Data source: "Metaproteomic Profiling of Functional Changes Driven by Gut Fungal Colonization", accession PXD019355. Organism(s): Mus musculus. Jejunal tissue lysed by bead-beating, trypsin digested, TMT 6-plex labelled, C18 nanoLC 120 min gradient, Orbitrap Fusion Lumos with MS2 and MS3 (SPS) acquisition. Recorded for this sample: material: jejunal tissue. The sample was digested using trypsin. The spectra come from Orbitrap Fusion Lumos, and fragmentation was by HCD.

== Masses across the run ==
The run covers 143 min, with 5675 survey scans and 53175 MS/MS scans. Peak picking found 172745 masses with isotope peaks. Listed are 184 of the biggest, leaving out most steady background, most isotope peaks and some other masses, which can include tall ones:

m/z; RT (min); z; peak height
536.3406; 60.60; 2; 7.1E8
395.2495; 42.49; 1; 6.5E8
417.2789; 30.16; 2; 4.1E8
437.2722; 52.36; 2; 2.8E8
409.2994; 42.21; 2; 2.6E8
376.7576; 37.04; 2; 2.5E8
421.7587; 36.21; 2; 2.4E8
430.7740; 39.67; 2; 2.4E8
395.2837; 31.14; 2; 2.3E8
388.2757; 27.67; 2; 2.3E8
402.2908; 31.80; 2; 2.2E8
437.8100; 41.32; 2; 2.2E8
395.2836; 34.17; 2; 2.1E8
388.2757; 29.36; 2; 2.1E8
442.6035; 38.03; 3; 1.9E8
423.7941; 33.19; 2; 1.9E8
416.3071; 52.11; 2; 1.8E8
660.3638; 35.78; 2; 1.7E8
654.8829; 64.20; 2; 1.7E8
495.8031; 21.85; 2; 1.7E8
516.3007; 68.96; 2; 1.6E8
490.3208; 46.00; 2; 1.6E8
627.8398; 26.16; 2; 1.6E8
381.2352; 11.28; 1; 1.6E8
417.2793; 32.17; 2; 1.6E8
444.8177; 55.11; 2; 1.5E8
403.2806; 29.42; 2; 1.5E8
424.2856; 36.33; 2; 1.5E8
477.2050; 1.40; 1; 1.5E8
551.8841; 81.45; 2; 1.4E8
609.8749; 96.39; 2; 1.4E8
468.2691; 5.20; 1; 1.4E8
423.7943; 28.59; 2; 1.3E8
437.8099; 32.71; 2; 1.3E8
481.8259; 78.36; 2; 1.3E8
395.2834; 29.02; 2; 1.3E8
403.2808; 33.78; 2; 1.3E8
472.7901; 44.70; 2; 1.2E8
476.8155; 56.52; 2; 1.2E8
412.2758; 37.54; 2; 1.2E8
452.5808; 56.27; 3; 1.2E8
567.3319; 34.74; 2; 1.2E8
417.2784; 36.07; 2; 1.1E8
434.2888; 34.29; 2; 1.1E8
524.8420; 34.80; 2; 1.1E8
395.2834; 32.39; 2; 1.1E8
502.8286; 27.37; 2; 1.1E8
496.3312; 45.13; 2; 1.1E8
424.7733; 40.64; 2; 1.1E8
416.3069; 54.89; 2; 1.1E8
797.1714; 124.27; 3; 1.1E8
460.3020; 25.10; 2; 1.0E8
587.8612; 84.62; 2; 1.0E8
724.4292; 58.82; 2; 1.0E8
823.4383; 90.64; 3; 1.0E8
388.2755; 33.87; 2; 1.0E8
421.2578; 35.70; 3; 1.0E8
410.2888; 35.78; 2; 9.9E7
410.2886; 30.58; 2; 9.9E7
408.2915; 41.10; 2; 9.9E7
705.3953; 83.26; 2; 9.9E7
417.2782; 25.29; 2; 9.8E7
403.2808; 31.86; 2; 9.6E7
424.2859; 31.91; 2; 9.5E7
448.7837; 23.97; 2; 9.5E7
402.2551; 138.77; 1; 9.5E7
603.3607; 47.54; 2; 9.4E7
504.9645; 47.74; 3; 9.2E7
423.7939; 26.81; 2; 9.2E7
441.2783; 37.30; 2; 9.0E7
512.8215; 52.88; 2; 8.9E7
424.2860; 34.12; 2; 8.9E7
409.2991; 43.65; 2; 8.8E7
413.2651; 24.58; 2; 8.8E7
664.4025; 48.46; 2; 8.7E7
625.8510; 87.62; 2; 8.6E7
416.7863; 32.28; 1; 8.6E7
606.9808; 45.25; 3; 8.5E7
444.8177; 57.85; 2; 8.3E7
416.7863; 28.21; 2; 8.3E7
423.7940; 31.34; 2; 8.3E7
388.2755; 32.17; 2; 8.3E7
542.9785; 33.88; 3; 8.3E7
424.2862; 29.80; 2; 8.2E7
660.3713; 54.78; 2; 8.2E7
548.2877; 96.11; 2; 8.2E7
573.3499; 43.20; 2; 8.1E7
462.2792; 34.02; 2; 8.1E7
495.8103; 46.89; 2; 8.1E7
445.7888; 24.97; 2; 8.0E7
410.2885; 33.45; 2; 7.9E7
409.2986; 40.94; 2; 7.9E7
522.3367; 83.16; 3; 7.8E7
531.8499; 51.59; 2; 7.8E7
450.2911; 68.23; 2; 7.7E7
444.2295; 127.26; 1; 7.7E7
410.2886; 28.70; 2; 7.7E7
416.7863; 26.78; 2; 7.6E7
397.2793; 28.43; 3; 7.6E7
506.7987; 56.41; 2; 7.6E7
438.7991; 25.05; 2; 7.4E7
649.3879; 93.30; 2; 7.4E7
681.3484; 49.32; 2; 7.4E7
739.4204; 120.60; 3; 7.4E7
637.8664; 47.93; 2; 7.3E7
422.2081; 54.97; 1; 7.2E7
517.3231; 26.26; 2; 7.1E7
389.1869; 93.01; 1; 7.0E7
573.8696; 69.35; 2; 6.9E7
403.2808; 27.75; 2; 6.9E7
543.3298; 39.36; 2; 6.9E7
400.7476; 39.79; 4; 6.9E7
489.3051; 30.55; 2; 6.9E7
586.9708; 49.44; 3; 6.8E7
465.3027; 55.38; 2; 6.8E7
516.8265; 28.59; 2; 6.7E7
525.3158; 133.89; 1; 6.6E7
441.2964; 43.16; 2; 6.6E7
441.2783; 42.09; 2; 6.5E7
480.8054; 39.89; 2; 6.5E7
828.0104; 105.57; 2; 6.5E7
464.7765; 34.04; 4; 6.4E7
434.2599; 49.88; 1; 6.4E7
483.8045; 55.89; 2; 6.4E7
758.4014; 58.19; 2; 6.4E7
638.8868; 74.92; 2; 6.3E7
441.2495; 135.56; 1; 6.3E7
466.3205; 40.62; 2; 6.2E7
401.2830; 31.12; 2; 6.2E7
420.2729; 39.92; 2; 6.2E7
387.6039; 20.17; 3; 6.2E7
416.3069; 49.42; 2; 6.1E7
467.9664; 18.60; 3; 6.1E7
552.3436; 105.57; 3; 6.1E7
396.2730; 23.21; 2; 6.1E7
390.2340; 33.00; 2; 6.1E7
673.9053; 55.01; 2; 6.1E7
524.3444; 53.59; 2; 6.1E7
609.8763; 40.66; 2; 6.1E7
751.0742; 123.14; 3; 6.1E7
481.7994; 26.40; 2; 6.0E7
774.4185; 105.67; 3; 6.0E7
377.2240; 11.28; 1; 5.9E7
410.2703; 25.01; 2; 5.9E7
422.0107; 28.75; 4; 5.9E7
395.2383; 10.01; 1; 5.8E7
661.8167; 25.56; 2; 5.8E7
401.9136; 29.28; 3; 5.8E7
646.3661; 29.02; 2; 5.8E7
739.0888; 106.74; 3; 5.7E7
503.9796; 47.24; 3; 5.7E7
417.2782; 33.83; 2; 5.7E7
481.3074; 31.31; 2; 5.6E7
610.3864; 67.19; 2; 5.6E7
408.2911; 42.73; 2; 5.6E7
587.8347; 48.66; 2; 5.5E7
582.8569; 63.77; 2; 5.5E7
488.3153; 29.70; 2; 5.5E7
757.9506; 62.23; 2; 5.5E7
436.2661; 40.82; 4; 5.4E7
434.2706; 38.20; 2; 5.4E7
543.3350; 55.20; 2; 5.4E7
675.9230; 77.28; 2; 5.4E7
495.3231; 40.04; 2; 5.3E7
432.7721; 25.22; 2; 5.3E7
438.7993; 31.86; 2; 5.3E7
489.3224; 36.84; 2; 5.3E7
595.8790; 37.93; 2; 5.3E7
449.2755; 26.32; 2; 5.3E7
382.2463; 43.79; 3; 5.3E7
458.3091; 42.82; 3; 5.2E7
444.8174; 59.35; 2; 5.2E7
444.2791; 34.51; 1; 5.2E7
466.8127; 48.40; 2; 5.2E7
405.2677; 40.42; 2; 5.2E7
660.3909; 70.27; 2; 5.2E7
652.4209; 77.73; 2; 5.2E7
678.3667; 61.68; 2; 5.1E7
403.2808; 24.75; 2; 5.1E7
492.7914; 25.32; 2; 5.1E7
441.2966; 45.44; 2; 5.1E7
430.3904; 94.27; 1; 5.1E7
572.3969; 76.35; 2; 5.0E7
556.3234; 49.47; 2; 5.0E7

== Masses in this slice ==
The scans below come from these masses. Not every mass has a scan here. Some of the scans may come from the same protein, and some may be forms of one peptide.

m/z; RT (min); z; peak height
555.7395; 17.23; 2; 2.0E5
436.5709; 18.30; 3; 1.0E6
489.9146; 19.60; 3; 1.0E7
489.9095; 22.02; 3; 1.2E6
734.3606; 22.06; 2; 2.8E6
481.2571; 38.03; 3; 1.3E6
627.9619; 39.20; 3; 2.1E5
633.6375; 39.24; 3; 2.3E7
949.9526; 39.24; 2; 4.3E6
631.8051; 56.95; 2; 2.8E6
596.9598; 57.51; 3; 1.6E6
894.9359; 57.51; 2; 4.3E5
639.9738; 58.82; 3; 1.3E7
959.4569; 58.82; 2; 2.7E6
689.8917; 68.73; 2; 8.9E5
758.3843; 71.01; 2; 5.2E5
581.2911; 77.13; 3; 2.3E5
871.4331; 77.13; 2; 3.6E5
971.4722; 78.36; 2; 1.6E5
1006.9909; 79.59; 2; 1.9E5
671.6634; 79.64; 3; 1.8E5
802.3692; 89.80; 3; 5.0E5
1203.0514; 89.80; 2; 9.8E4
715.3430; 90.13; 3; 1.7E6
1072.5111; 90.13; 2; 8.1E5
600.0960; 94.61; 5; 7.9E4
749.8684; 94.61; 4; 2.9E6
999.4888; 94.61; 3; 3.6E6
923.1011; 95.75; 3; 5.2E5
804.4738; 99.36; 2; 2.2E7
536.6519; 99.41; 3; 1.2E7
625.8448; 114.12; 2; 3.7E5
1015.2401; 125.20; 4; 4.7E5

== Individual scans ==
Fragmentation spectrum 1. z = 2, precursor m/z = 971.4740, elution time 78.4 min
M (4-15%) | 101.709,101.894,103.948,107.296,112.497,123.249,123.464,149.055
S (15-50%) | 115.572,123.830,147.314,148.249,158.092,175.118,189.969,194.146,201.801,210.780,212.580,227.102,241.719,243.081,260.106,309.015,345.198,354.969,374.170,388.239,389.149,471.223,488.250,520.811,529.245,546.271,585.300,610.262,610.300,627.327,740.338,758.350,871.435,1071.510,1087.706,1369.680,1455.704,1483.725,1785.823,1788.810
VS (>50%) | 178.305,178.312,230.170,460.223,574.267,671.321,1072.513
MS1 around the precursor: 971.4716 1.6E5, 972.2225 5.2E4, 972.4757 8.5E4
Assigned peaks:
* 230.170 = intact tag
* 345.198 = b1
* 374.170 = internal PFE
* 460.223 = b2
* 471.223 = internal PPFE
* 546.271 = a3
* 574.267 = b3
* 627.327 = internal PPFER
* 671.321 = b4
* 740.338 = b5-H2O
* 758.350 = b5
* 871.435 = b6
* 1071.510 = y9
Sequences that fit: {"[TMT6plex]-DDNPSLPPFERPEAE": 0.70, "anything else": 0.30}
Source protein: Albumin (Alb, P07724), if the peptide is right

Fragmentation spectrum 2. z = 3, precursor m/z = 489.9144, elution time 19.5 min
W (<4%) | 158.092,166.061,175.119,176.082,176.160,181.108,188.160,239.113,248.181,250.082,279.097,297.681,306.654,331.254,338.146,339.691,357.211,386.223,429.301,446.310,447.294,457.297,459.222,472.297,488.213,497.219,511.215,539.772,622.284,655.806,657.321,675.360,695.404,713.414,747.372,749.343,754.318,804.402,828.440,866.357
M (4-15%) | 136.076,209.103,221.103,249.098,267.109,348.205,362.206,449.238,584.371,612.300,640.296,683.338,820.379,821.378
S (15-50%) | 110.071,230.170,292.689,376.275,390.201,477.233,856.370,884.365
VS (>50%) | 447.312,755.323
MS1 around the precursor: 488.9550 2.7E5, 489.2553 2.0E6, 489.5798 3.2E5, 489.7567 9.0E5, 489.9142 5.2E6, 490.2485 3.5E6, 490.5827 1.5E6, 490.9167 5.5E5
Assigned peaks:
* 110.071 = Imm-H
* 136.076 = Imm-Y
* 181.108 = internal HA-CO
* 209.103 = internal HA
* 230.170 = intact tag
* 239.113 = internal EH-CO
* 249.098 = internal EH-H2O
* 267.109 = internal EH
* 279.097 = internal YD
* 292.689 = y3^2
* 338.146 = internal EHA
* 348.205 = y4-H2O^2
* 357.211 = y4^2
* 362.206 = a1
* 376.275 = y1
* 390.201 = b1
* 429.301 = y2-H2O
* 447.312 = y2
* 449.238 = a2
* 459.222 = b2-H2O
* 477.233 = b2
* 511.215 = b6^2
* 539.772 = y7^2
* 584.371 = y3
* 612.300 = a3
* 622.284 = b3-H2O
* 640.296 = b3
* 695.404 = y4-H2O
* 713.414 = y4
* 755.323 = b4
* 828.440 = y5
* 856.370 = a5
* 866.357 = b5-H2O
* 884.365 = b5
Sequences that fit: {"[TMT6plex]-C[Carbamidomethyl]SYDEHAK[TMT6plex]": 0.99}
Source protein: Albumin (Alb, P07724)

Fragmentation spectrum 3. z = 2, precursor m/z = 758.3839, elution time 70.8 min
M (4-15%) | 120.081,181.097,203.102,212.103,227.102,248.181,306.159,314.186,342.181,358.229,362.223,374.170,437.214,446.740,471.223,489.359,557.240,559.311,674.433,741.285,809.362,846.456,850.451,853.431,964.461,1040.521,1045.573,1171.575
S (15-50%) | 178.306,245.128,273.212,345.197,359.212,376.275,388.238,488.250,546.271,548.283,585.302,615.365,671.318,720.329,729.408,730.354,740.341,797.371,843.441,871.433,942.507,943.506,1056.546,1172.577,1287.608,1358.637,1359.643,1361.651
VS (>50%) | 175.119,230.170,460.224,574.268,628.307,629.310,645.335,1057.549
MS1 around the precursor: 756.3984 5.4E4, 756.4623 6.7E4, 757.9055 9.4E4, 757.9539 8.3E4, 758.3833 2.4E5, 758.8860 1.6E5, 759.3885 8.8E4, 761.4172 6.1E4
Assigned peaks:
* 120.081 = Imm-F
* 175.119 = y1
* 230.170 = intact tag
* 342.181 = internal PPF
* 345.197 = b1
* 374.170 = internal PFE
* 460.224 = b2
* 471.223 = internal PPFE
* 546.271 = a3
* 548.283 = y4
* 557.240 = b3-NH3
* 574.268 = b3
* 628.307 = y5-NH3
* 645.335 = y5
* 671.318 = b4
* 740.341 = b5-H2O
* 843.441 = a6
* 853.431 = b6-H2O
* 871.433 = b6
* 942.507 = y8
* 1056.546 = y9
* 1171.575 = y10
Sequences that fit: {"[TMT6plex]-DDNPSLPPFER": 0.99}
Source protein: Albumin (Alb, P07724)

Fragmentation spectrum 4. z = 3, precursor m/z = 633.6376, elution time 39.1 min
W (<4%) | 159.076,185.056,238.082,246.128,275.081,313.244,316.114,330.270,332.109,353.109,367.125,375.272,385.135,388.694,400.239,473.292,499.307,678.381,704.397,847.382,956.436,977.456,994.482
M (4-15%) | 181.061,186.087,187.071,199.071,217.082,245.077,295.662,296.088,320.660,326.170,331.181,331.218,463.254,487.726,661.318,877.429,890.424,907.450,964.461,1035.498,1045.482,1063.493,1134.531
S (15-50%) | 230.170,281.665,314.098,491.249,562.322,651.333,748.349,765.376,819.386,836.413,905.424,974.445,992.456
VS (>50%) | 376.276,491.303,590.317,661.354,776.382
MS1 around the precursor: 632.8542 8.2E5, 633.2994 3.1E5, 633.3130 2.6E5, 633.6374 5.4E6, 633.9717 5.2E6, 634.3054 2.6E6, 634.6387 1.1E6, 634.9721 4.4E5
Assigned peaks:
* 159.076 = internal SA
* 186.087 = internal AN
* 187.071 = internal AD
* 199.071 = internal ES-H2O
* 217.082 = internal ES
* 230.170 = intact tag
* 245.077 = internal DE
* 275.081 = internal NC[Carbamidomethyl]
* 314.098 = internal DES-H2O
* 316.114 = internal ADE
* 326.170 = y3^2
* 331.218 = b1
* 332.109 = internal DES
* 376.276 = y1
* 463.254 = a2
* 473.292 = y2-H2O
* 491.249 = b2
* 491.303 = y2
* 562.322 = a3
* 590.317 = b3
* 651.333 = y3
* 661.354 = b4
* 748.349 = y4-NH3
* 765.376 = y4
* 776.382 = b5
* 819.386 = y5-NH3
* 836.413 = y5
* 877.429 = a6
* 890.424 = y6-NH3
* 905.424 = b6
* 907.450 = y6
* 964.461 = a7
* 974.445 = b7-H2O
* 977.456 = y7-NH3
* 992.456 = b7
* 994.482 = y7
* 1035.498 = a8
* 1045.482 = b8-H2O
* 1063.493 = b8
* 1134.531 = b9
Sequences that fit: {"[TMT6plex]-TC[Carbamidomethyl]VADESAANC[Carbamidomethyl]DK[TMT6plex]": 0.99}
Source protein: Albumin (Alb, P07724)

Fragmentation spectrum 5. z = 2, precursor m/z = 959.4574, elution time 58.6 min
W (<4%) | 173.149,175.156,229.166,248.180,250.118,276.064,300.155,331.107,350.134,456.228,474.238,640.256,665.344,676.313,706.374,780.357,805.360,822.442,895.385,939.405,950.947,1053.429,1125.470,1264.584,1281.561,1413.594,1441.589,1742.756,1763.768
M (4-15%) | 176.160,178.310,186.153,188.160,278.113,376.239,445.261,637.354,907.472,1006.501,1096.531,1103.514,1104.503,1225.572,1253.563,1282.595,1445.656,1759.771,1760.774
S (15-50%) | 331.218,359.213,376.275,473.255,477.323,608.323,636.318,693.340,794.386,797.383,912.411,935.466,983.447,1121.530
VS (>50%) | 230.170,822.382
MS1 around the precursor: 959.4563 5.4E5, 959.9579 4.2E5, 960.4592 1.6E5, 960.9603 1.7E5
Assigned peaks:
* 230.170 = intact tag
* 250.118 = internal NY-CO
* 276.064 = internal DC[Carbamidomethyl]
* 278.113 = internal NY
* 300.155 = internal GEL
* 331.218 = a1
* 350.134 = internal YGE
* 359.213 = b1
* 376.275 = y1
* 445.261 = a2
* 456.228 = b2-NH3
* 473.255 = b2
* 477.323 = y2
* 608.323 = a3
* 636.318 = b3
* 637.354 = y3
* 665.344 = a4
* 676.313 = b4-NH3
* 693.340 = b4
* 780.357 = y11^2
* 794.386 = a5
* 797.383 = y4
* 805.360 = b5-NH3
* 822.382 = b5
* 895.385 = y5-NH3
* 907.472 = a6
* 912.411 = y5
* 935.466 = b6
* 950.947 = p-NH3^2
* 983.447 = y6
* 1006.501 = b7
* 1096.531 = y7
* 1103.514 = b8-H2O
* 1104.503 = b8-NH3
* 1121.530 = b8
* 1225.572 = y8
* 1253.563 = a9
* 1264.584 = y9-H2O
* 1281.561 = b9
* 1282.595 = y9
* 1413.594 = a10
* 1441.589 = b10
* 1445.656 = y10
Sequences that fit: {"[TMT6plex]-ENYGELADC[Carbamidomethyl]C[Carbamidomethyl]TK[TMT6plex]": 0.99}
Source protein: Albumin (Alb, P07724)

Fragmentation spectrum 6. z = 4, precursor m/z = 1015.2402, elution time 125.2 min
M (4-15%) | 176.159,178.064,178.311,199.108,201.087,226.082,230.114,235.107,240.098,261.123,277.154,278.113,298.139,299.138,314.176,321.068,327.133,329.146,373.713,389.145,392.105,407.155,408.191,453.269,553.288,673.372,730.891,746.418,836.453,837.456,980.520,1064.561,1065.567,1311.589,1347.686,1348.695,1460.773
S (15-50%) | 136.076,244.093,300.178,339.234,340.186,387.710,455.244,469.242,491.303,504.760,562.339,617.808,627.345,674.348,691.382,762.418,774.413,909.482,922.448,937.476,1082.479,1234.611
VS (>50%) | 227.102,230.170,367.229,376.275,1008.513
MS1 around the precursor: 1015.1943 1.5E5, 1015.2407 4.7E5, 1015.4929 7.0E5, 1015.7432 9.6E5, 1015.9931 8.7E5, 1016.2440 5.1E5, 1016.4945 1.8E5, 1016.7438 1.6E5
Assigned peaks:
* 136.076 = Imm-Y
* 199.108 = internal PE-CO
* 201.087 = internal AE
* 226.082 = internal NE-H2O
* 227.102 = internal PE
* 230.114 = internal TQ
* 230.170 = intact tag
* 235.107 = internal YA
* 244.093 = internal NE
* 261.123 = internal PY
* 277.154 = internal LY
* 278.113 = internal YN
* 298.139 = internal APE
* 299.138 = internal YY-CO
* 314.176 = b3^2
* 321.068 = internal C[Carbamidomethyl]C[Carbamidomethyl]
* 327.133 = internal YY
* 329.146 = internal AEQ
* 339.234 = a1
* 340.186 = internal PEL
* 367.229 = b1
* 376.275 = y1
* 387.710 = b4^2
* 389.145 = internal YNE-H2O
* 392.105 = internal C[Carbamidomethyl]C[Carbamidomethyl]A
* 407.155 = internal YNE
* 408.191 = internal PYF
* 453.269 = internal PELL
* 469.242 = b5^2
* 491.303 = y2
* 504.760 = b6^2
* 553.288 = b7^2
* 562.339 = y3
* 617.808 = b8^2
* 627.345 = b3
* 673.372 = y4-H2O
* 674.348 = b9^2
* 691.382 = y4
* 730.891 = b10^2
* 746.418 = a4
* 762.418 = y5
* 774.413 = b4
* 909.482 = a5
* 922.448 = y6
* 937.476 = b5
* 980.520 = a6
* 1008.513 = b6
* 1082.479 = y7
* 1234.611 = b8
* 1311.589 = y9
* 1347.686 = b9
* 1348.695 = b9 isotope
* 1460.773 = b10
Sequences that fit: {"[TMT6plex]-HPYFYAPELLYYAEQYNEILTQC[Carbamidomethyl]C[Carbamidomethyl]AEADK[TMT6plex]": 0.99}
Source protein: Albumin (Alb, P07724)

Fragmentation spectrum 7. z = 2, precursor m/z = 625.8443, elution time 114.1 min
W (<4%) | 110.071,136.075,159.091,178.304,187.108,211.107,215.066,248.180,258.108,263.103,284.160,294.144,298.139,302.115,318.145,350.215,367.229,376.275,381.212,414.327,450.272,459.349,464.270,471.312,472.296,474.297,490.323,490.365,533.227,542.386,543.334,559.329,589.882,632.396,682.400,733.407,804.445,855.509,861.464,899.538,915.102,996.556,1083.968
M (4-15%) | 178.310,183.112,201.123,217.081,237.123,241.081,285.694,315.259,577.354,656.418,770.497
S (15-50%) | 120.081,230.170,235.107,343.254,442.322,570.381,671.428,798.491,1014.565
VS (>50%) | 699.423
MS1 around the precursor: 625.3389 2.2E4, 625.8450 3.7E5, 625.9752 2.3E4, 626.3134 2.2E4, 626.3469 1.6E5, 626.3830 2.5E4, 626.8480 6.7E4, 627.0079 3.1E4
Assigned peaks:
* 120.081 = Imm-F
* 183.112 = internal VT-H2O
* 201.123 = internal VT
* 217.081 = internal TD
* 230.170 = intact tag
* 235.107 = internal DF-CO
* 237.123 = y2
* 258.108 = internal QE
* 263.103 = internal DF
* 315.259 = a1
* 343.254 = b1
* 414.327 = a2
* 442.322 = b2
* 542.386 = a3
* 570.381 = b3
* 671.428 = a4
* 682.400 = b4-NH3
* 699.423 = b4
* 770.497 = a5
* 798.491 = b5
* 899.538 = b6
* 996.556 = b7-H2O
* 1014.565 = b7
Sequences that fit: {"[TMT6plex]-LVQEVTDFA": 0.99}
Source protein: Albumin (Alb, P07724)

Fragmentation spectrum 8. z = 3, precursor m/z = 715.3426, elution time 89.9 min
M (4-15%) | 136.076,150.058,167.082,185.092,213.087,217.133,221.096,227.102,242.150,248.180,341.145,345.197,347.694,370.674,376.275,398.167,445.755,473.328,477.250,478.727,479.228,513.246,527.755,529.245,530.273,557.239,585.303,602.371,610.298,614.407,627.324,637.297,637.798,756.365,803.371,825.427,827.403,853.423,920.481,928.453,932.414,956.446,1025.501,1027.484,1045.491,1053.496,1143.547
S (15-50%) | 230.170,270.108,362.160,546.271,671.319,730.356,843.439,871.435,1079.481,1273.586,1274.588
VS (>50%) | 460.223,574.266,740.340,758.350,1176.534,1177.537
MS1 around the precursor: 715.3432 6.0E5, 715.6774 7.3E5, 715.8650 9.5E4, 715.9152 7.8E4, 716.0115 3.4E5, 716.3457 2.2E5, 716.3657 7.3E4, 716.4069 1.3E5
Compared with scan 3, the neutral mass is about 628.25 Da heavier. Recurring here: scan 3's b1, b2, b3, b4 and b6. Shifted by that mass: scan 3's y1 to 803.371 (y7 here), y4 to 1176.534 (y10 here), y5 to 1273.586 (y11 here).
Assigned peaks:
* 150.058 = y1
* 167.082 = internal PS-H2O
* 185.092 = internal PS
* 221.096 = y2
* 227.102 = internal PE
* 230.170 = intact tag
* 345.197 = b1
* 460.223 = b2
* 530.273 = internal PFER
* 546.271 = a3
* 557.239 = b3-NH3
* 574.266 = b3
* 627.324 = internal PPFER
* 637.297 = y11^2
* 671.319 = b4
* 730.356 = a5
* 740.340 = b5-H2O
* 756.365 = internal PFERPE
* 758.350 = b5
* 803.371 = y7
* 843.439 = a6
* 853.423 = b6-H2O
* 871.435 = b6
* 932.414 = y8
* 1079.481 = y9
* 1176.534 = y10
* 1177.537 = y10 isotope
* 1273.586 = y11
* 1274.588 = y11 isotope
Sequences that fit: {"[TMT6plex]-DDNPSLPPFERPEAEAM": 0.99}
Source protein: Albumin (Alb, P07724)

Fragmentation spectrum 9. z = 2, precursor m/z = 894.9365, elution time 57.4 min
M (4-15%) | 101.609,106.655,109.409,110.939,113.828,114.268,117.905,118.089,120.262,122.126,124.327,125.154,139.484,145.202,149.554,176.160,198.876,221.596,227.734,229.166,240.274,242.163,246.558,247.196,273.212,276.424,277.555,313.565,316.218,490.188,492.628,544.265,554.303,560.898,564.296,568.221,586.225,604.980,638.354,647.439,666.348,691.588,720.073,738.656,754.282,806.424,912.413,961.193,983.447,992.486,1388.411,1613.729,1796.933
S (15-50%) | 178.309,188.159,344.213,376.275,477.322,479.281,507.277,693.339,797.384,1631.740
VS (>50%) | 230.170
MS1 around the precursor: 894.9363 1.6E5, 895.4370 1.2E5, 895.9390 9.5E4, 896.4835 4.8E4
Against scan 5, the neutral mass is about 129.04 Da lighter. The peaks in common include that scan's y1, y2, y4, y5 and y6. Shifted by that mass: that scan's b2 to 344.213 (b1 here), b3 to 507.277 (b2 here), b4 to 564.296 (b3 here), b5 to 693.339 (b4 here), b6 to 806.424 (b5 here).
Assigned peaks:
* 230.170 = intact tag
* 316.218 = a1
* 344.213 = b1
* 376.275 = y1
* 477.322 = y2
* 479.281 = a2
* 507.277 = b2
* 564.296 = b3
* 693.339 = b4
* 797.384 = y4
* 806.424 = b5
* 912.413 = y5
* 983.447 = y6
* 992.486 = b7
Sequences that fit: {"[TMT6plex]-NYGELADC[Carbamidomethyl]C[Carbamidomethyl]TK[TMT6plex]": 0.99}
Source protein: Albumin (Alb, P07724)

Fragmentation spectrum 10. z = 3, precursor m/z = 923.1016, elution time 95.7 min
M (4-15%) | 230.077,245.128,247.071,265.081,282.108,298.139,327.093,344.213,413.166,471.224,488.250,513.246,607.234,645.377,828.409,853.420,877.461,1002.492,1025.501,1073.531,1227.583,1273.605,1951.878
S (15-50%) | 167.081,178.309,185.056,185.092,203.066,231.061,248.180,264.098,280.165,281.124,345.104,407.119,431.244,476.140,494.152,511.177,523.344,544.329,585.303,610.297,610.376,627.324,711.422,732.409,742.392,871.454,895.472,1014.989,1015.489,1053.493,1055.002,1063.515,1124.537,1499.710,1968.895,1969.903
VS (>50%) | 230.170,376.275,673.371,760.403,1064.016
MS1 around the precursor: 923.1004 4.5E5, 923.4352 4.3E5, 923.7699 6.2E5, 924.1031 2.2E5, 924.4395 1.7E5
Assigned peaks:
* 203.066 = a2
* 230.170 = intact tag
* 231.061 = b2
* 298.139 = internal PEA
* 327.093 = b3-H2O
* 345.104 = b3
* 376.275 = y1
* 471.224 = internal PPFE
* 511.177 = b5-H2O
* 523.344 = y2
* 610.376 = y3
* 627.324 = internal PPFER
* 711.422 = y4
* 828.409 = y12^2
* 871.454 = y5
* 1002.492 = y6
* 1014.989 = y15^2
* 1015.489 = y15^2 isotope
* 1055.002 = y16-NH3^2
* 1063.515 = y16^2
* 1064.016 = y16^2 isotope
* 1073.531 = y7
* 1273.605 = y9
* 1499.710 = y11
Sequences that fit: {"DDNPSLPPFERPEAEAMC[Carbamidomethyl]TSFK[TMT6plex]": 0.99}
Source protein: Albumin (Alb, P07724)

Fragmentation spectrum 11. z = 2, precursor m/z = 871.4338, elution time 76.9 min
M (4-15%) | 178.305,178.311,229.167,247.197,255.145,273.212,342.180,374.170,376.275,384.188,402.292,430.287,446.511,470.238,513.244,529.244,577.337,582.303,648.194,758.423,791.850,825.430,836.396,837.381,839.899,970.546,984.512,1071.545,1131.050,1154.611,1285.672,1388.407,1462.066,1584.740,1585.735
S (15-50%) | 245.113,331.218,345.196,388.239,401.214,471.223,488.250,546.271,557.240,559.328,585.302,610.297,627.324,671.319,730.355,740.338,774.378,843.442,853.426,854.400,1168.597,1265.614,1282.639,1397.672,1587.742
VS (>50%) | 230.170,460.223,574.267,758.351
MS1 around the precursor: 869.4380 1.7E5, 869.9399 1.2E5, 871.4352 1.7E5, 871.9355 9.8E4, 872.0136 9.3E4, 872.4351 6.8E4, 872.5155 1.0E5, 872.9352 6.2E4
Against scan 3, this peptide measures about 226.10 Da heavier. Recurring here: scan 3's b1, b2, b3 and b4. Shifted by that mass: that scan's y1 to 401.214 (y3 here), y4 to 774.378 (y6 here), y8 to 1168.597 (y10 here), y9 to 1282.639 (y11 here), y10 to 1397.672 (y12 here).
Assigned peaks:
* 230.170 = intact tag
* 245.113 = y2
* 342.180 = internal PPF
* 345.196 = b1
* 374.170 = internal PFE
* 384.188 = y3-NH3
* 401.214 = y3
* 460.223 = b2
* 471.223 = internal PPFE
* 546.271 = a3
* 557.240 = b3-NH3
* 574.267 = b3
* 627.324 = internal PPFER
* 671.319 = b4
* 730.355 = a5
* 740.338 = b5-H2O
* 758.351 = b5
* 774.378 = y6
* 853.426 = b6-H2O
* 854.400 = b6-NH3
* 984.512 = y8
* 1071.545 = y9
* 1168.597 = y10
* 1265.614 = y11-NH3
* 1282.639 = y11
* 1397.672 = y12
Sequences that fit: {"[TMT6plex]-DDNPSLPPFERPE": 0.99}
Source protein: Albumin (Alb, P07724)

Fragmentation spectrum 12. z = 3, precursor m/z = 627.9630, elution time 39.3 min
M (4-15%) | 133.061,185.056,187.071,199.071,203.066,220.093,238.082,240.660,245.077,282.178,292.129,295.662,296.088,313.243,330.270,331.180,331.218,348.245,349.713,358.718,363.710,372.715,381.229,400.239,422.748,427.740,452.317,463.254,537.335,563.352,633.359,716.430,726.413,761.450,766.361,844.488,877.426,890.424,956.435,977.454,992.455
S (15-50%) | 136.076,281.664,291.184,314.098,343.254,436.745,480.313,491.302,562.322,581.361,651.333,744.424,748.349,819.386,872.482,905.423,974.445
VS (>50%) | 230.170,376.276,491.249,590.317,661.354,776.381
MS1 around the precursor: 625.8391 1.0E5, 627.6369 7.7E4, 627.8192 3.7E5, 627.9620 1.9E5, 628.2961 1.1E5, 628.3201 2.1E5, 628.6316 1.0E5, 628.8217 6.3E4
Against scan 4, the neutral mass is about 17.02 Da lighter. The peaks in common include scan 4's b3, b4, b5, b6, b7, y1, y2 and y3. Shifted by that mass: that scan's y4 to 748.349, y5 to 819.386, y6 to 890.424, y7 to 977.454.
Assigned peaks:
* 187.071 = internal AD
* 230.170 = intact tag
* 245.077 = internal DE
* 331.218 = b1
* 376.276 = y1
* 463.254 = a2
* 491.249 = b2
* 491.302 = y2
* 562.322 = a3
* 590.317 = b3
* 633.359 = a4
* 651.333 = y3
* 661.354 = b4
* 748.349 = y4
* 776.381 = b5
* 819.386 = y5
* 877.426 = a6
* 890.424 = y6
* 905.423 = b6
* 974.445 = b7-H2O
* 977.454 = y7
* 992.455 = b7
Sequences that fit: {"[TMT6plex]-TC[Carbamidomethyl]VADESAAN[Ammonia-loss]C[Carbamidomethyl]DK[TMT6plex]": 0.75, "anything else": 0.25}
Source protein: Albumin (Alb, P07724), if the peptide is right

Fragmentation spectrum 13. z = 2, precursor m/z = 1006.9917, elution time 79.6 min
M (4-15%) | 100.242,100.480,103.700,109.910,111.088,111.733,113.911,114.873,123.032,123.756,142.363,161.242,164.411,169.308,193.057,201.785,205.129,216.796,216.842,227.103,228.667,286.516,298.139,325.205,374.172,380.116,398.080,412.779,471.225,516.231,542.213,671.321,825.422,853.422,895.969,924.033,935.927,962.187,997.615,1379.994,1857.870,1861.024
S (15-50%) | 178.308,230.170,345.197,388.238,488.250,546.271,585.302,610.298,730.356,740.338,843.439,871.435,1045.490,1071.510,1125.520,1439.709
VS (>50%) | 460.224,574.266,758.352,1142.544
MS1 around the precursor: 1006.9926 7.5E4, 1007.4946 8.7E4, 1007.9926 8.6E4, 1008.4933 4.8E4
Relative to scan 8, the neutral mass is about 131.04 Da lighter. The peaks in common include scan 8's b1, b2, b3, b4, b5 and b6. Moved by the same mass: scan 8's y10 to 1045.490 (y9 here), y11 to 1142.544 (y10 here).
Assigned peaks:
* 227.103 = internal PE
* 230.170 = intact tag
* 298.139 = internal PEA
* 345.197 = b1
* 374.172 = internal PFE
* 460.224 = b2
* 471.225 = internal PPFE
* 516.231 = y5
* 546.271 = a3
* 574.266 = b3
* 671.321 = b4
* 730.356 = a5
* 740.338 = b5-H2O
* 758.352 = b5
* 843.439 = a6
* 853.422 = b6-H2O
* 871.435 = b6
* 1045.490 = y9
* 1125.520 = y10-NH3
* 1142.544 = y10
* 1439.709 = y13
Sequences that fit: {"[TMT6plex]-DDNPSLPPFERPEAEA": 0.99}
Source protein: Albumin (Alb, P07724)

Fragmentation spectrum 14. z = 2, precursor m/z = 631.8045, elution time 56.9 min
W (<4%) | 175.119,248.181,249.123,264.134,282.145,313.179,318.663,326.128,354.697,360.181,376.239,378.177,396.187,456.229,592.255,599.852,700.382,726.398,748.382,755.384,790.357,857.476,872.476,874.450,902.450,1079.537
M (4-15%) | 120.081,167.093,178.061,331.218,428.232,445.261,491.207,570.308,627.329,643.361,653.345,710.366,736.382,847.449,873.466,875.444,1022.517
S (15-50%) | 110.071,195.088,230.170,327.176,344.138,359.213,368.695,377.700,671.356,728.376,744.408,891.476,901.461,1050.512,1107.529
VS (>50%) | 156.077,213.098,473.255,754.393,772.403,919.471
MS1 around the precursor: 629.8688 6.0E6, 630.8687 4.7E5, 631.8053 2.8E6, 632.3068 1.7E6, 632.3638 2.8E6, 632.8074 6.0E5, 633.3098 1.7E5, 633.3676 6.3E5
Assigned peaks:
* 110.071 = Imm-H
* 120.081 = Imm-F
* 156.077 = y1
* 195.088 = y2-H2O
* 213.098 = y2
* 230.170 = intact tag
* 249.123 = internal TF
* 326.128 = y3-H2O
* 331.218 = a1
* 344.138 = y3
* 359.213 = b1
* 445.261 = a2
* 456.229 = b2-NH3
* 473.255 = b2
* 491.207 = y4
* 570.308 = b3
* 592.255 = y5
* 643.361 = a4
* 653.345 = b4-H2O
* 671.356 = b4
* 744.408 = a5
* 754.393 = b5-H2O
* 772.403 = b5
* 790.357 = y7
* 891.476 = a6
* 901.461 = b6-H2O
* 902.450 = b6-NH3
* 919.471 = b6
* 1022.517 = a7
* 1050.512 = b7
* 1079.537 = a8
* 1107.529 = b8
Sequences that fit: {"[TMT6plex]-ENPTTFMGH": 0.99}
Source protein: Albumin (Alb, P07724)

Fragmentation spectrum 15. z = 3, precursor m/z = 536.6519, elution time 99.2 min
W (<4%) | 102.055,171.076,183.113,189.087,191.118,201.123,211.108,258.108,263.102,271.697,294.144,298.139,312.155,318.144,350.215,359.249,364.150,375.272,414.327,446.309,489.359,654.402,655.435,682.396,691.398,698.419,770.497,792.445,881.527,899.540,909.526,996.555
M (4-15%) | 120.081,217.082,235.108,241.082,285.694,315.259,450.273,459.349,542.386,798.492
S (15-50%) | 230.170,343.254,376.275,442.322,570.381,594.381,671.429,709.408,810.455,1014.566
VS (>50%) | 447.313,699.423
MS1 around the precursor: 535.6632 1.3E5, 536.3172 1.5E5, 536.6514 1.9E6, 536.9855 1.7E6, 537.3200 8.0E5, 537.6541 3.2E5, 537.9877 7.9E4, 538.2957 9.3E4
Compared with scan 7, the neutral mass is about 357.26 Da heavier. Recurring here: scan 7's b1, b2, b3, b4, b5, b6 and b7. Moved by the same mass: that scan's y2 to 594.381 (y3 here).
Assigned peaks:
* 102.055 = Imm-E
* 120.081 = Imm-F
* 183.113 = internal VT-H2O
* 189.087 = internal TD-CO
* 201.123 = internal VT
* 217.082 = internal TD
* 230.170 = intact tag
* 235.108 = internal DF-CO
* 258.108 = internal QE
* 263.102 = internal DF
* 315.259 = a1
* 343.254 = b1
* 359.249 = y1-NH3
* 364.150 = internal TDF
* 376.275 = y1
* 414.327 = a2
* 442.322 = b2
* 447.313 = y2
* 542.386 = a3
* 570.381 = b3
* 594.381 = y3
* 671.429 = a4
* 682.396 = b4-NH3
* 691.398 = y4-H2O
* 699.423 = b4
* 709.408 = y4
* 770.497 = a5
* 792.445 = y5-H2O
* 798.492 = b5
* 810.455 = y5
* 881.527 = b6-H2O
* 899.540 = b6
* 909.526 = y6
* 996.555 = b7-H2O
* 1014.566 = b7
Sequences that fit: {"[TMT6plex]-LVQEVTDFAK[TMT6plex]": 0.99}
Source protein: Albumin (Alb, P07724)

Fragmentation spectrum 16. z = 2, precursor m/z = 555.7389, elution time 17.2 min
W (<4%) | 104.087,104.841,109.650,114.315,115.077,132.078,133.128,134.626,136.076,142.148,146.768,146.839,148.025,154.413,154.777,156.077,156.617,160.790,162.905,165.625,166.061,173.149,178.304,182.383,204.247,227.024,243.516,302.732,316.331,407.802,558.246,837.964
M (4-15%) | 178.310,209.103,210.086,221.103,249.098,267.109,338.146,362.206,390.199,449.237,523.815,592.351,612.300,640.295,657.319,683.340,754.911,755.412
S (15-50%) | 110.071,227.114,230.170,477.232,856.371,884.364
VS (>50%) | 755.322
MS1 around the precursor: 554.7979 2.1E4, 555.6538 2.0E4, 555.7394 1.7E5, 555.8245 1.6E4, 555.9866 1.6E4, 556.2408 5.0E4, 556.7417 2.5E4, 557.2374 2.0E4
Against scan 2, this peptide measures about 357.26 Da lighter. Recurring here: scan 2's b1, b2, b3, b4 and b5. Shifted by that mass: scan 2's y3 to 227.114 (y2 here).
Assigned peaks:
* 110.071 = Imm-H
* 136.076 = Imm-Y
* 209.103 = y2-H2O
* 227.114 = y2
* 230.170 = intact tag
* 249.098 = internal EH-H2O
* 267.109 = internal EH
* 338.146 = y3-H2O
* 362.206 = a1
* 390.199 = b1
* 449.237 = a2
* 477.232 = b2
* 612.300 = a3
* 640.295 = b3
* 755.322 = b4
* 856.371 = a5
* 884.364 = b5
Sequences that fit: {"[TMT6plex]-C[Carbamidomethyl]SYDEHA": 0.95}
Source protein: Albumin (Alb, P07724)

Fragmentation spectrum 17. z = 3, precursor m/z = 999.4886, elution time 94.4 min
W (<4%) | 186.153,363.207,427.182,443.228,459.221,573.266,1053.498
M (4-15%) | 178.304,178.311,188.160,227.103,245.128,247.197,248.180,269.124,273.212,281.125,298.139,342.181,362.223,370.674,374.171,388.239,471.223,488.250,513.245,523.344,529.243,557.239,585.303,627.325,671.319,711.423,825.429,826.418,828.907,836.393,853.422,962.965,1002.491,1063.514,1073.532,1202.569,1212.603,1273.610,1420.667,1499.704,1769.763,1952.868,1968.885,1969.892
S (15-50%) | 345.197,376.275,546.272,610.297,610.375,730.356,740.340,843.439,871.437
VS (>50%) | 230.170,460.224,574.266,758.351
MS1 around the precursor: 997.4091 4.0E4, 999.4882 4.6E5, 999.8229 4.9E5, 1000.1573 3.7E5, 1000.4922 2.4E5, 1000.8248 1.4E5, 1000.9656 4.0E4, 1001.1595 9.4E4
Compared with scan 10, the neutral mass is about 229.16 Da heavier. Recurring here: that scan's y1, y2, y3, y4, y6, y7, y9 and y11. Moved by the same mass: scan 10's b2 to 460.224, b3 to 574.266.
Assigned peaks:
* 227.103 = internal PE
* 230.170 = intact tag
* 245.128 = internal PF
* 298.139 = internal PEA
* 342.181 = internal PPF
* 345.197 = b1
* 374.171 = internal PFE
* 376.275 = y1
* 427.182 = internal PEAE
* 460.224 = b2
* 471.223 = internal PPFE
* 523.344 = y2
* 546.272 = a3
* 557.239 = b3-NH3
* 574.266 = b3
* 610.375 = y3
* 627.325 = internal PPFER
* 671.319 = b4
* 711.423 = y4
* 730.356 = a5
* 740.340 = b5-H2O
* 758.351 = b5
* 843.439 = a6
* 853.422 = b6-H2O
* 871.437 = b6
* 1002.491 = y6
* 1063.514 = b17^2
* 1073.532 = y7
* 1202.569 = y8
* 1212.603 = b9
* 1273.610 = y9
* 1499.704 = y11
Sequences that fit: {"[TMT6plex]-DDNPSLPPFERPEAEAMC[Carbamidomethyl]TSFK[TMT6plex]": 0.99}
Source protein: Albumin (Alb, P07724)

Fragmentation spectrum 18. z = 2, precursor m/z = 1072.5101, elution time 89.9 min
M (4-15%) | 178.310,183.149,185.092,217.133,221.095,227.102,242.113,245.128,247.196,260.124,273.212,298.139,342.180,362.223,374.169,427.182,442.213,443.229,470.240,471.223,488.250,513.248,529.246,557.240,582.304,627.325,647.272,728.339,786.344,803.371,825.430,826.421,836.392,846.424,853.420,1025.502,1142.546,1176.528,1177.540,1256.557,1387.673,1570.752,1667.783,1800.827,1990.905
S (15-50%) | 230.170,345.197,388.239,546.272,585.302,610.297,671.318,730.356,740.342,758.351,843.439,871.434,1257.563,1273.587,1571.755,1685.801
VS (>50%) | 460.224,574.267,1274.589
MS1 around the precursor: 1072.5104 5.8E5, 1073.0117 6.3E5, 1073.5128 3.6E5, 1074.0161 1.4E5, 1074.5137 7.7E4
The same neutral mass as scan 8, in a different charge state and at about the same time. The peaks in common include scan 8's b3, b4, b5, b6, y2, y7, y10 and y11.
Assigned peaks:
* 185.092 = internal PS
* 217.133 = internal PF-CO
* 221.095 = y2
* 227.102 = internal PE
* 230.170 = intact tag
* 245.128 = internal PF
* 298.139 = internal PEA
* 342.180 = internal PPF
* 345.197 = b1
* 374.169 = internal PFE
* 427.182 = internal PEAE
* 442.213 = b2-H2O
* 460.224 = b2
* 471.223 = internal PPFE
* 546.272 = a3
* 557.240 = b3-NH3
* 574.267 = b3
* 627.325 = internal PPFER
* 647.272 = y6
* 671.318 = b4
* 730.356 = a5
* 740.342 = b5-H2O
* 758.351 = b5
* 786.344 = y7-NH3
* 803.371 = y7
* 843.439 = a6
* 853.420 = b6-H2O
* 871.434 = b6
* 1176.528 = y10
* 1177.540 = y10 isotope
* 1256.557 = y11-NH3
* 1257.563 = y11-NH3 isotope
* 1273.587 = y11
* 1570.752 = y14
* 1667.783 = y15-NH3
Sequences that fit: {"[TMT6plex]-DDNPSLPPFERPEAEAM": 0.99}
Source protein: Albumin (Alb, P07724)

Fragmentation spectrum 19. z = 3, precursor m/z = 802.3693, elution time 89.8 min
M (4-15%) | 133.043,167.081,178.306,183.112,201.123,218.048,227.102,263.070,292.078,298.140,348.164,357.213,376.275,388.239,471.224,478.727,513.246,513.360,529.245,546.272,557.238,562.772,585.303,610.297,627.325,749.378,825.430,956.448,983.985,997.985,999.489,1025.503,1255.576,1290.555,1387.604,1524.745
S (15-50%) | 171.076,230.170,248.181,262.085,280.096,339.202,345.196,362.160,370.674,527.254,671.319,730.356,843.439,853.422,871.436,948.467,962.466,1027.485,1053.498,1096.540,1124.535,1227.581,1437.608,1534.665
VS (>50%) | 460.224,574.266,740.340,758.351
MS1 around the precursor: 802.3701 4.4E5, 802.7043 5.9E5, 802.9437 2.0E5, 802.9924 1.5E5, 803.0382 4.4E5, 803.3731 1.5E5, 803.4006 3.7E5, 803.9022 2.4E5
Relative to scan 8, this peptide measures about 261.08 Da heavier. Shared peaks include scan 8's b1, b2, b3, b4, b5 and b6. Moved by the same mass: that scan's y10 to 1437.608 (y12 here), y11 to 1534.665 (y13 here).
Assigned peaks:
* 133.043 = Imm-C(cam)
* 183.112 = internal SL-H2O
* 201.123 = internal SL
* 227.102 = internal PE
* 230.170 = intact tag
* 262.085 = y2-H2O
* 280.096 = y2
* 292.078 = internal MC[Carbamidomethyl]
* 298.140 = internal PEA
* 345.196 = b1
* 460.224 = b2
* 471.224 = internal PPFE
* 546.272 = a3
* 557.238 = b3-NH3
* 574.266 = b3
* 627.325 = internal PPFER
* 671.319 = b4
* 730.356 = a5
* 740.340 = b5-H2O
* 749.378 = b11^2
* 758.351 = b5
* 843.439 = a6
* 853.422 = b6-H2O
* 871.436 = b6
* 962.466 = b15^2
* 997.985 = b16^2
* 1437.608 = y12
* 1534.665 = y13
Sequences that fit: {"[TMT6plex]-DDNPSLPPFERPEAEAMC[Carbamidomethyl]T": 0.99}
Source protein: Albumin (Alb, P07724)

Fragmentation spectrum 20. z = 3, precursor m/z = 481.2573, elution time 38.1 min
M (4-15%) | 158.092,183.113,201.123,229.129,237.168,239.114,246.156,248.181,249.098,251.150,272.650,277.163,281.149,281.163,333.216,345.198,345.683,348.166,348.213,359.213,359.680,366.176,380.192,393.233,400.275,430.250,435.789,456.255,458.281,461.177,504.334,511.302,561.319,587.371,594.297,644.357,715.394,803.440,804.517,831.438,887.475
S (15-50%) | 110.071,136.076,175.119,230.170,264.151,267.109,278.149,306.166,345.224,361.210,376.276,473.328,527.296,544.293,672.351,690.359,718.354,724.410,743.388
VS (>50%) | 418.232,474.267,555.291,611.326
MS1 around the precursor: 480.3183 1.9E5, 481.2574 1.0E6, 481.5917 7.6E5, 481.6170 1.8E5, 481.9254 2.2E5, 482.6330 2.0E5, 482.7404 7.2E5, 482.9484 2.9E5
Assigned peaks:
* 110.071 = Imm-H
* 136.076 = Imm-Y
* 158.092 = y1-NH3
* 175.119 = y1
* 229.129 = y2-NH3
* 230.170 = intact tag
* 239.114 = internal HE-CO
* 246.156 = y2
* 249.098 = internal HE-H2O
* 251.150 = internal LH
* 267.109 = internal HE
* 278.149 = b3^2
* 306.166 = y5^2
* 333.216 = a1
* 345.224 = y3
* 348.166 = internal HEV-H2O
* 359.680 = b4^2
* 361.210 = b1
* 366.176 = internal HEV
* 380.192 = internal LHE
* 418.232 = b2
* 456.255 = y4-H2O
* 474.267 = y4
* 527.296 = a3
* 555.291 = b3
* 594.297 = y5-NH3
* 611.326 = y5
* 690.359 = a4
* 718.354 = b4
* 724.410 = y6
* 803.440 = a5
* 831.438 = b5
* 887.475 = y7
Sequences that fit: {"[TMT6plex]-MGHYLHEVAR": 0.99}
Source protein: Albumin (Alb, P07724)

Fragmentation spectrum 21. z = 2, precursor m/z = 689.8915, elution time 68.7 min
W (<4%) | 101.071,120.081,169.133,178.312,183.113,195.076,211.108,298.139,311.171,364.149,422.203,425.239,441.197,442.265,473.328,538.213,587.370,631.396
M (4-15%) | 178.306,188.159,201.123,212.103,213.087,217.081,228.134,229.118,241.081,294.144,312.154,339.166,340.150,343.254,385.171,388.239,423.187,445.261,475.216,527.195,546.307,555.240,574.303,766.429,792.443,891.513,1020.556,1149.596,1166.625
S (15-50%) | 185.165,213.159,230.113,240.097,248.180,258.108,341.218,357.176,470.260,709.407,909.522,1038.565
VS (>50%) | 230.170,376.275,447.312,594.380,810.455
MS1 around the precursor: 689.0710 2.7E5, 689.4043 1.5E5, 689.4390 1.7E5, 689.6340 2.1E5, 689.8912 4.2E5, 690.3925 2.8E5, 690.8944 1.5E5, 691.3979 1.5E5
Compared with scan 15, the neutral mass is about 229.17 Da lighter. Recurring here: scan 15's y1, y2, y3, y4, y5 and y6. Moved by the same mass: scan 15's b2 to 213.159, b3 to 341.218, b4 to 470.260.
Assigned peaks:
* 101.071 = Imm-Q
* 120.081 = Imm-F
* 183.113 = internal VT-H2O
* 185.165 = a2
* 201.123 = internal VT
* 211.108 = internal EV-H2O
* 213.159 = b2
* 217.081 = internal TD
* 228.134 = internal VQ
* 229.118 = internal EV
* 230.113 = internal QE-CO
* 230.170 = intact tag
* 240.097 = internal QE-H2O
* 258.108 = internal QE
* 339.166 = internal VQE-H2O
* 341.218 = b3
* 357.176 = internal VQE
* 364.149 = internal TDF
* 376.275 = y1
* 442.265 = a4
* 447.312 = y2
* 470.260 = b4
* 594.380 = y3
* 709.407 = y4
* 792.443 = y5-H2O
* 810.455 = y5
* 891.513 = y6-H2O
* 909.522 = y6
* 1020.556 = y7-H2O
* 1038.565 = y7
* 1149.596 = y8-NH3
* 1166.625 = y8
Sequences that fit: {"LVQEVTDFAK[TMT6plex]": 0.99}
Source protein: Albumin (Alb, P07724)

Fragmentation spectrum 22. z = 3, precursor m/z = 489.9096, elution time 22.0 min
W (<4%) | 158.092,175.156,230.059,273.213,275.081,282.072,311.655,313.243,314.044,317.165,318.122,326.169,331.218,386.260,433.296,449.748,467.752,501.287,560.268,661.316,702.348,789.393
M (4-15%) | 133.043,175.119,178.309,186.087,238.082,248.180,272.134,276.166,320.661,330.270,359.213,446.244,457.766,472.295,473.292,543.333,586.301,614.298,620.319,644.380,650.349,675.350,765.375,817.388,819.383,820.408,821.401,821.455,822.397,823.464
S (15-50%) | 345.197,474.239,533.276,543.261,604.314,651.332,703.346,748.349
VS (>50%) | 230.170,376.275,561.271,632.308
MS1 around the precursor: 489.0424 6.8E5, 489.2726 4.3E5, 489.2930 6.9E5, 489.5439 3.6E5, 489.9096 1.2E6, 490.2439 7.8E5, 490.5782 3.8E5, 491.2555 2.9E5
Compared with scan 4, the neutral mass is about 431.18 Da lighter. Recurring here: that scan's y1, y3, y3^2 and y4. Moved by the same mass: scan 4's b5 to 345.197 (b1 here), b6 to 474.239 (b2 here), b7 to 561.271 (b3 here), b8 to 632.308 (b4 here), b9 to 703.346 (b5 here).
Assigned peaks:
* 133.043 = Imm-C(cam)
* 158.092 = internal AN-CO
* 186.087 = internal AN
* 230.170 = intact tag
* 275.081 = internal NC[Carbamidomethyl]
* 317.165 = y3-H2O^2
* 326.169 = y3^2
* 345.197 = b1
* 376.275 = y1
* 446.244 = a2
* 473.292 = y2-H2O
* 474.239 = b2
* 533.276 = a3
* 543.261 = b3-H2O
* 561.271 = b3
* 604.314 = a4
* 614.298 = b4-H2O
* 632.308 = b4
* 651.332 = y3
* 675.350 = a5
* 703.346 = b5
* 748.349 = y4-NH3
* 765.375 = y4
* 789.393 = a6
* 817.388 = b6
* 819.383 = y5-NH3
Sequences that fit: {"[TMT6plex]-DESAANC[Carbamidomethyl]DK[TMT6plex]": 0.99}
Source protein: Albumin (Alb, P07724)

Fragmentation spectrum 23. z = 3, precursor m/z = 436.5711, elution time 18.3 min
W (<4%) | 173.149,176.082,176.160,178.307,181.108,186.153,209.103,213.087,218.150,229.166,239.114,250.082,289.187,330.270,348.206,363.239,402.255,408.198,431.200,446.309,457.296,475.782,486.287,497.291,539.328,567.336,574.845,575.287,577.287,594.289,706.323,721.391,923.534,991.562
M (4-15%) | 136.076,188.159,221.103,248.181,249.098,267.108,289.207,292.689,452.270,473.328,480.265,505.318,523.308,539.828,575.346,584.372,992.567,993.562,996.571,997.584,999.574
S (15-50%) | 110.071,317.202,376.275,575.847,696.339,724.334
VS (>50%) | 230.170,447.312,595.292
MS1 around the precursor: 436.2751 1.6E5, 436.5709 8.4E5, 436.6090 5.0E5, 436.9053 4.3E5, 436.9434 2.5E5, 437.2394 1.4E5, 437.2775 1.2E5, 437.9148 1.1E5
Relative to scan 2, the neutral mass is about 160.03 Da lighter. Recurring here: that scan's y1, y2, y3 and y3^2. Shifted by that mass, divided by the ion's charge: that scan's b2 to 317.202 (b1 here), b3 to 480.265 (b2 here), b4 to 595.292 (b3 here), b5 to 724.334 (b4 here), b6^2 to 431.200 (b5^2 here).
Assigned peaks:
* 110.071 = Imm-H
* 136.076 = Imm-Y
* 181.108 = internal HA-CO
* 209.103 = internal HA
* 230.170 = intact tag
* 239.114 = internal EH-CO
* 249.098 = internal EH-H2O
* 267.108 = internal EH
* 289.207 = a1
* 292.689 = y3^2
* 317.202 = b1
* 348.206 = y4-H2O^2
* 376.275 = y1
* 431.200 = b5^2
* 447.312 = y2
* 452.270 = a2
* 480.265 = b2
* 577.287 = b3-H2O
* 584.372 = y3
* 595.292 = b3
* 696.339 = a4
* 706.323 = b4-H2O
* 724.334 = b4
Sequences that fit: {"[TMT6plex]-SYDEHAK[TMT6plex]": 0.99}
Source protein: Albumin (Alb, P07724)

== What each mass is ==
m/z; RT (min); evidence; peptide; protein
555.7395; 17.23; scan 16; [TMT6plex]-C[Carbamidomethyl]SYDEHA; Alb
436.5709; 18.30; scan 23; [TMT6plex]-SYDEHAK[TMT6plex]; Alb
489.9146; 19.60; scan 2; [TMT6plex]-C[Carbamidomethyl]SYDEHAK[TMT6plex]; Alb
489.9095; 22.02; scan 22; [TMT6plex]-DESAANC[Carbamidomethyl]DK[TMT6plex]; Alb
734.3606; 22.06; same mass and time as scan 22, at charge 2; [TMT6plex]-DESAANC[Carbamidomethyl]DK[TMT6plex]; Alb
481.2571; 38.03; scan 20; [TMT6plex]-MGHYLHEVAR; Alb
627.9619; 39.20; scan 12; [TMT6plex]-TC[Carbamidomethyl]VADESAAN[Ammonia-loss]C[Carbamidomethyl]DK[TMT6plex] (uncertain); Alb, if the peptide is right
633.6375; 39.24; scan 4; [TMT6plex]-TC[Carbamidomethyl]VADESAANC[Carbamidomethyl]DK[TMT6plex]; Alb
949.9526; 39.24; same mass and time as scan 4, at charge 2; [TMT6plex]-TC[Carbamidomethyl]VADESAANC[Carbamidomethyl]DK[TMT6plex]; Alb
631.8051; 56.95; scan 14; [TMT6plex]-ENPTTFMGH; Alb
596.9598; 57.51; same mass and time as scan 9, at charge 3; [TMT6plex]-NYGELADC[Carbamidomethyl]C[Carbamidomethyl]TK[TMT6plex]; Alb
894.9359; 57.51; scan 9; [TMT6plex]-NYGELADC[Carbamidomethyl]C[Carbamidomethyl]TK[TMT6plex]; Alb
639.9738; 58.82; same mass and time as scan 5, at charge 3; [TMT6plex]-ENYGELADC[Carbamidomethyl]C[Carbamidomethyl]TK[TMT6plex]; Alb
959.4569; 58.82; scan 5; [TMT6plex]-ENYGELADC[Carbamidomethyl]C[Carbamidomethyl]TK[TMT6plex]; Alb
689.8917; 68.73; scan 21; LVQEVTDFAK[TMT6plex]; Alb
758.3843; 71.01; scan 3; [TMT6plex]-DDNPSLPPFER; Alb
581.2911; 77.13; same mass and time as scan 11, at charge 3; [TMT6plex]-DDNPSLPPFERPE; Alb
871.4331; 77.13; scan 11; [TMT6plex]-DDNPSLPPFERPE; Alb
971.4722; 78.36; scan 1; [TMT6plex]-DDNPSLPPFERPEAE (uncertain); Alb, if the peptide is right
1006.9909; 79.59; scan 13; [TMT6plex]-DDNPSLPPFERPEAEA; Alb
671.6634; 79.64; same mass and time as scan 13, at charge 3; [TMT6plex]-DDNPSLPPFERPEAEA; Alb
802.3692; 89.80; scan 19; [TMT6plex]-DDNPSLPPFERPEAEAMC[Carbamidomethyl]T; Alb
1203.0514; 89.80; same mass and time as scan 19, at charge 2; [TMT6plex]-DDNPSLPPFERPEAEAMC[Carbamidomethyl]T; Alb
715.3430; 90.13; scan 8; [TMT6plex]-DDNPSLPPFERPEAEAM; Alb
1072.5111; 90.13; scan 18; [TMT6plex]-DDNPSLPPFERPEAEAM; Alb
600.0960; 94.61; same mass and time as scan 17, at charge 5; [TMT6plex]-DDNPSLPPFERPEAEAMC[Carbamidomethyl]TSFK[TMT6plex]; Alb
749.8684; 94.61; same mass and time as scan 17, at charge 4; [TMT6plex]-DDNPSLPPFERPEAEAMC[Carbamidomethyl]TSFK[TMT6plex]; Alb
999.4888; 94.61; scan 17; [TMT6plex]-DDNPSLPPFERPEAEAMC[Carbamidomethyl]TSFK[TMT6plex]; Alb
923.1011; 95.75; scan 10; DDNPSLPPFERPEAEAMC[Carbamidomethyl]TSFK[TMT6plex]; Alb
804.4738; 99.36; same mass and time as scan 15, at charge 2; [TMT6plex]-LVQEVTDFAK[TMT6plex]; Alb
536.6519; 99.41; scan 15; [TMT6plex]-LVQEVTDFAK[TMT6plex]; Alb
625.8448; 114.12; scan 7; [TMT6plex]-LVQEVTDFA; Alb
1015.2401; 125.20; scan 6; [TMT6plex]-HPYFYAPELLYYAEQYNEILTQC[Carbamidomethyl]C[Carbamidomethyl]AEADK[TMT6plex]; Alb

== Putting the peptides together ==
- Scans 2, 3, 4, 5, 6, 7, 8, 9, 10, 11, 13, 14, 15, 16, 17, 18, 19, 20, 21, 22 and 23: 18 peptides of Albumin (Alb, P07724). These scans cover residues 58-88, 106-117, 131-168 and 170-198 of its 608 residues. Scans 1 and 12 may belong here too.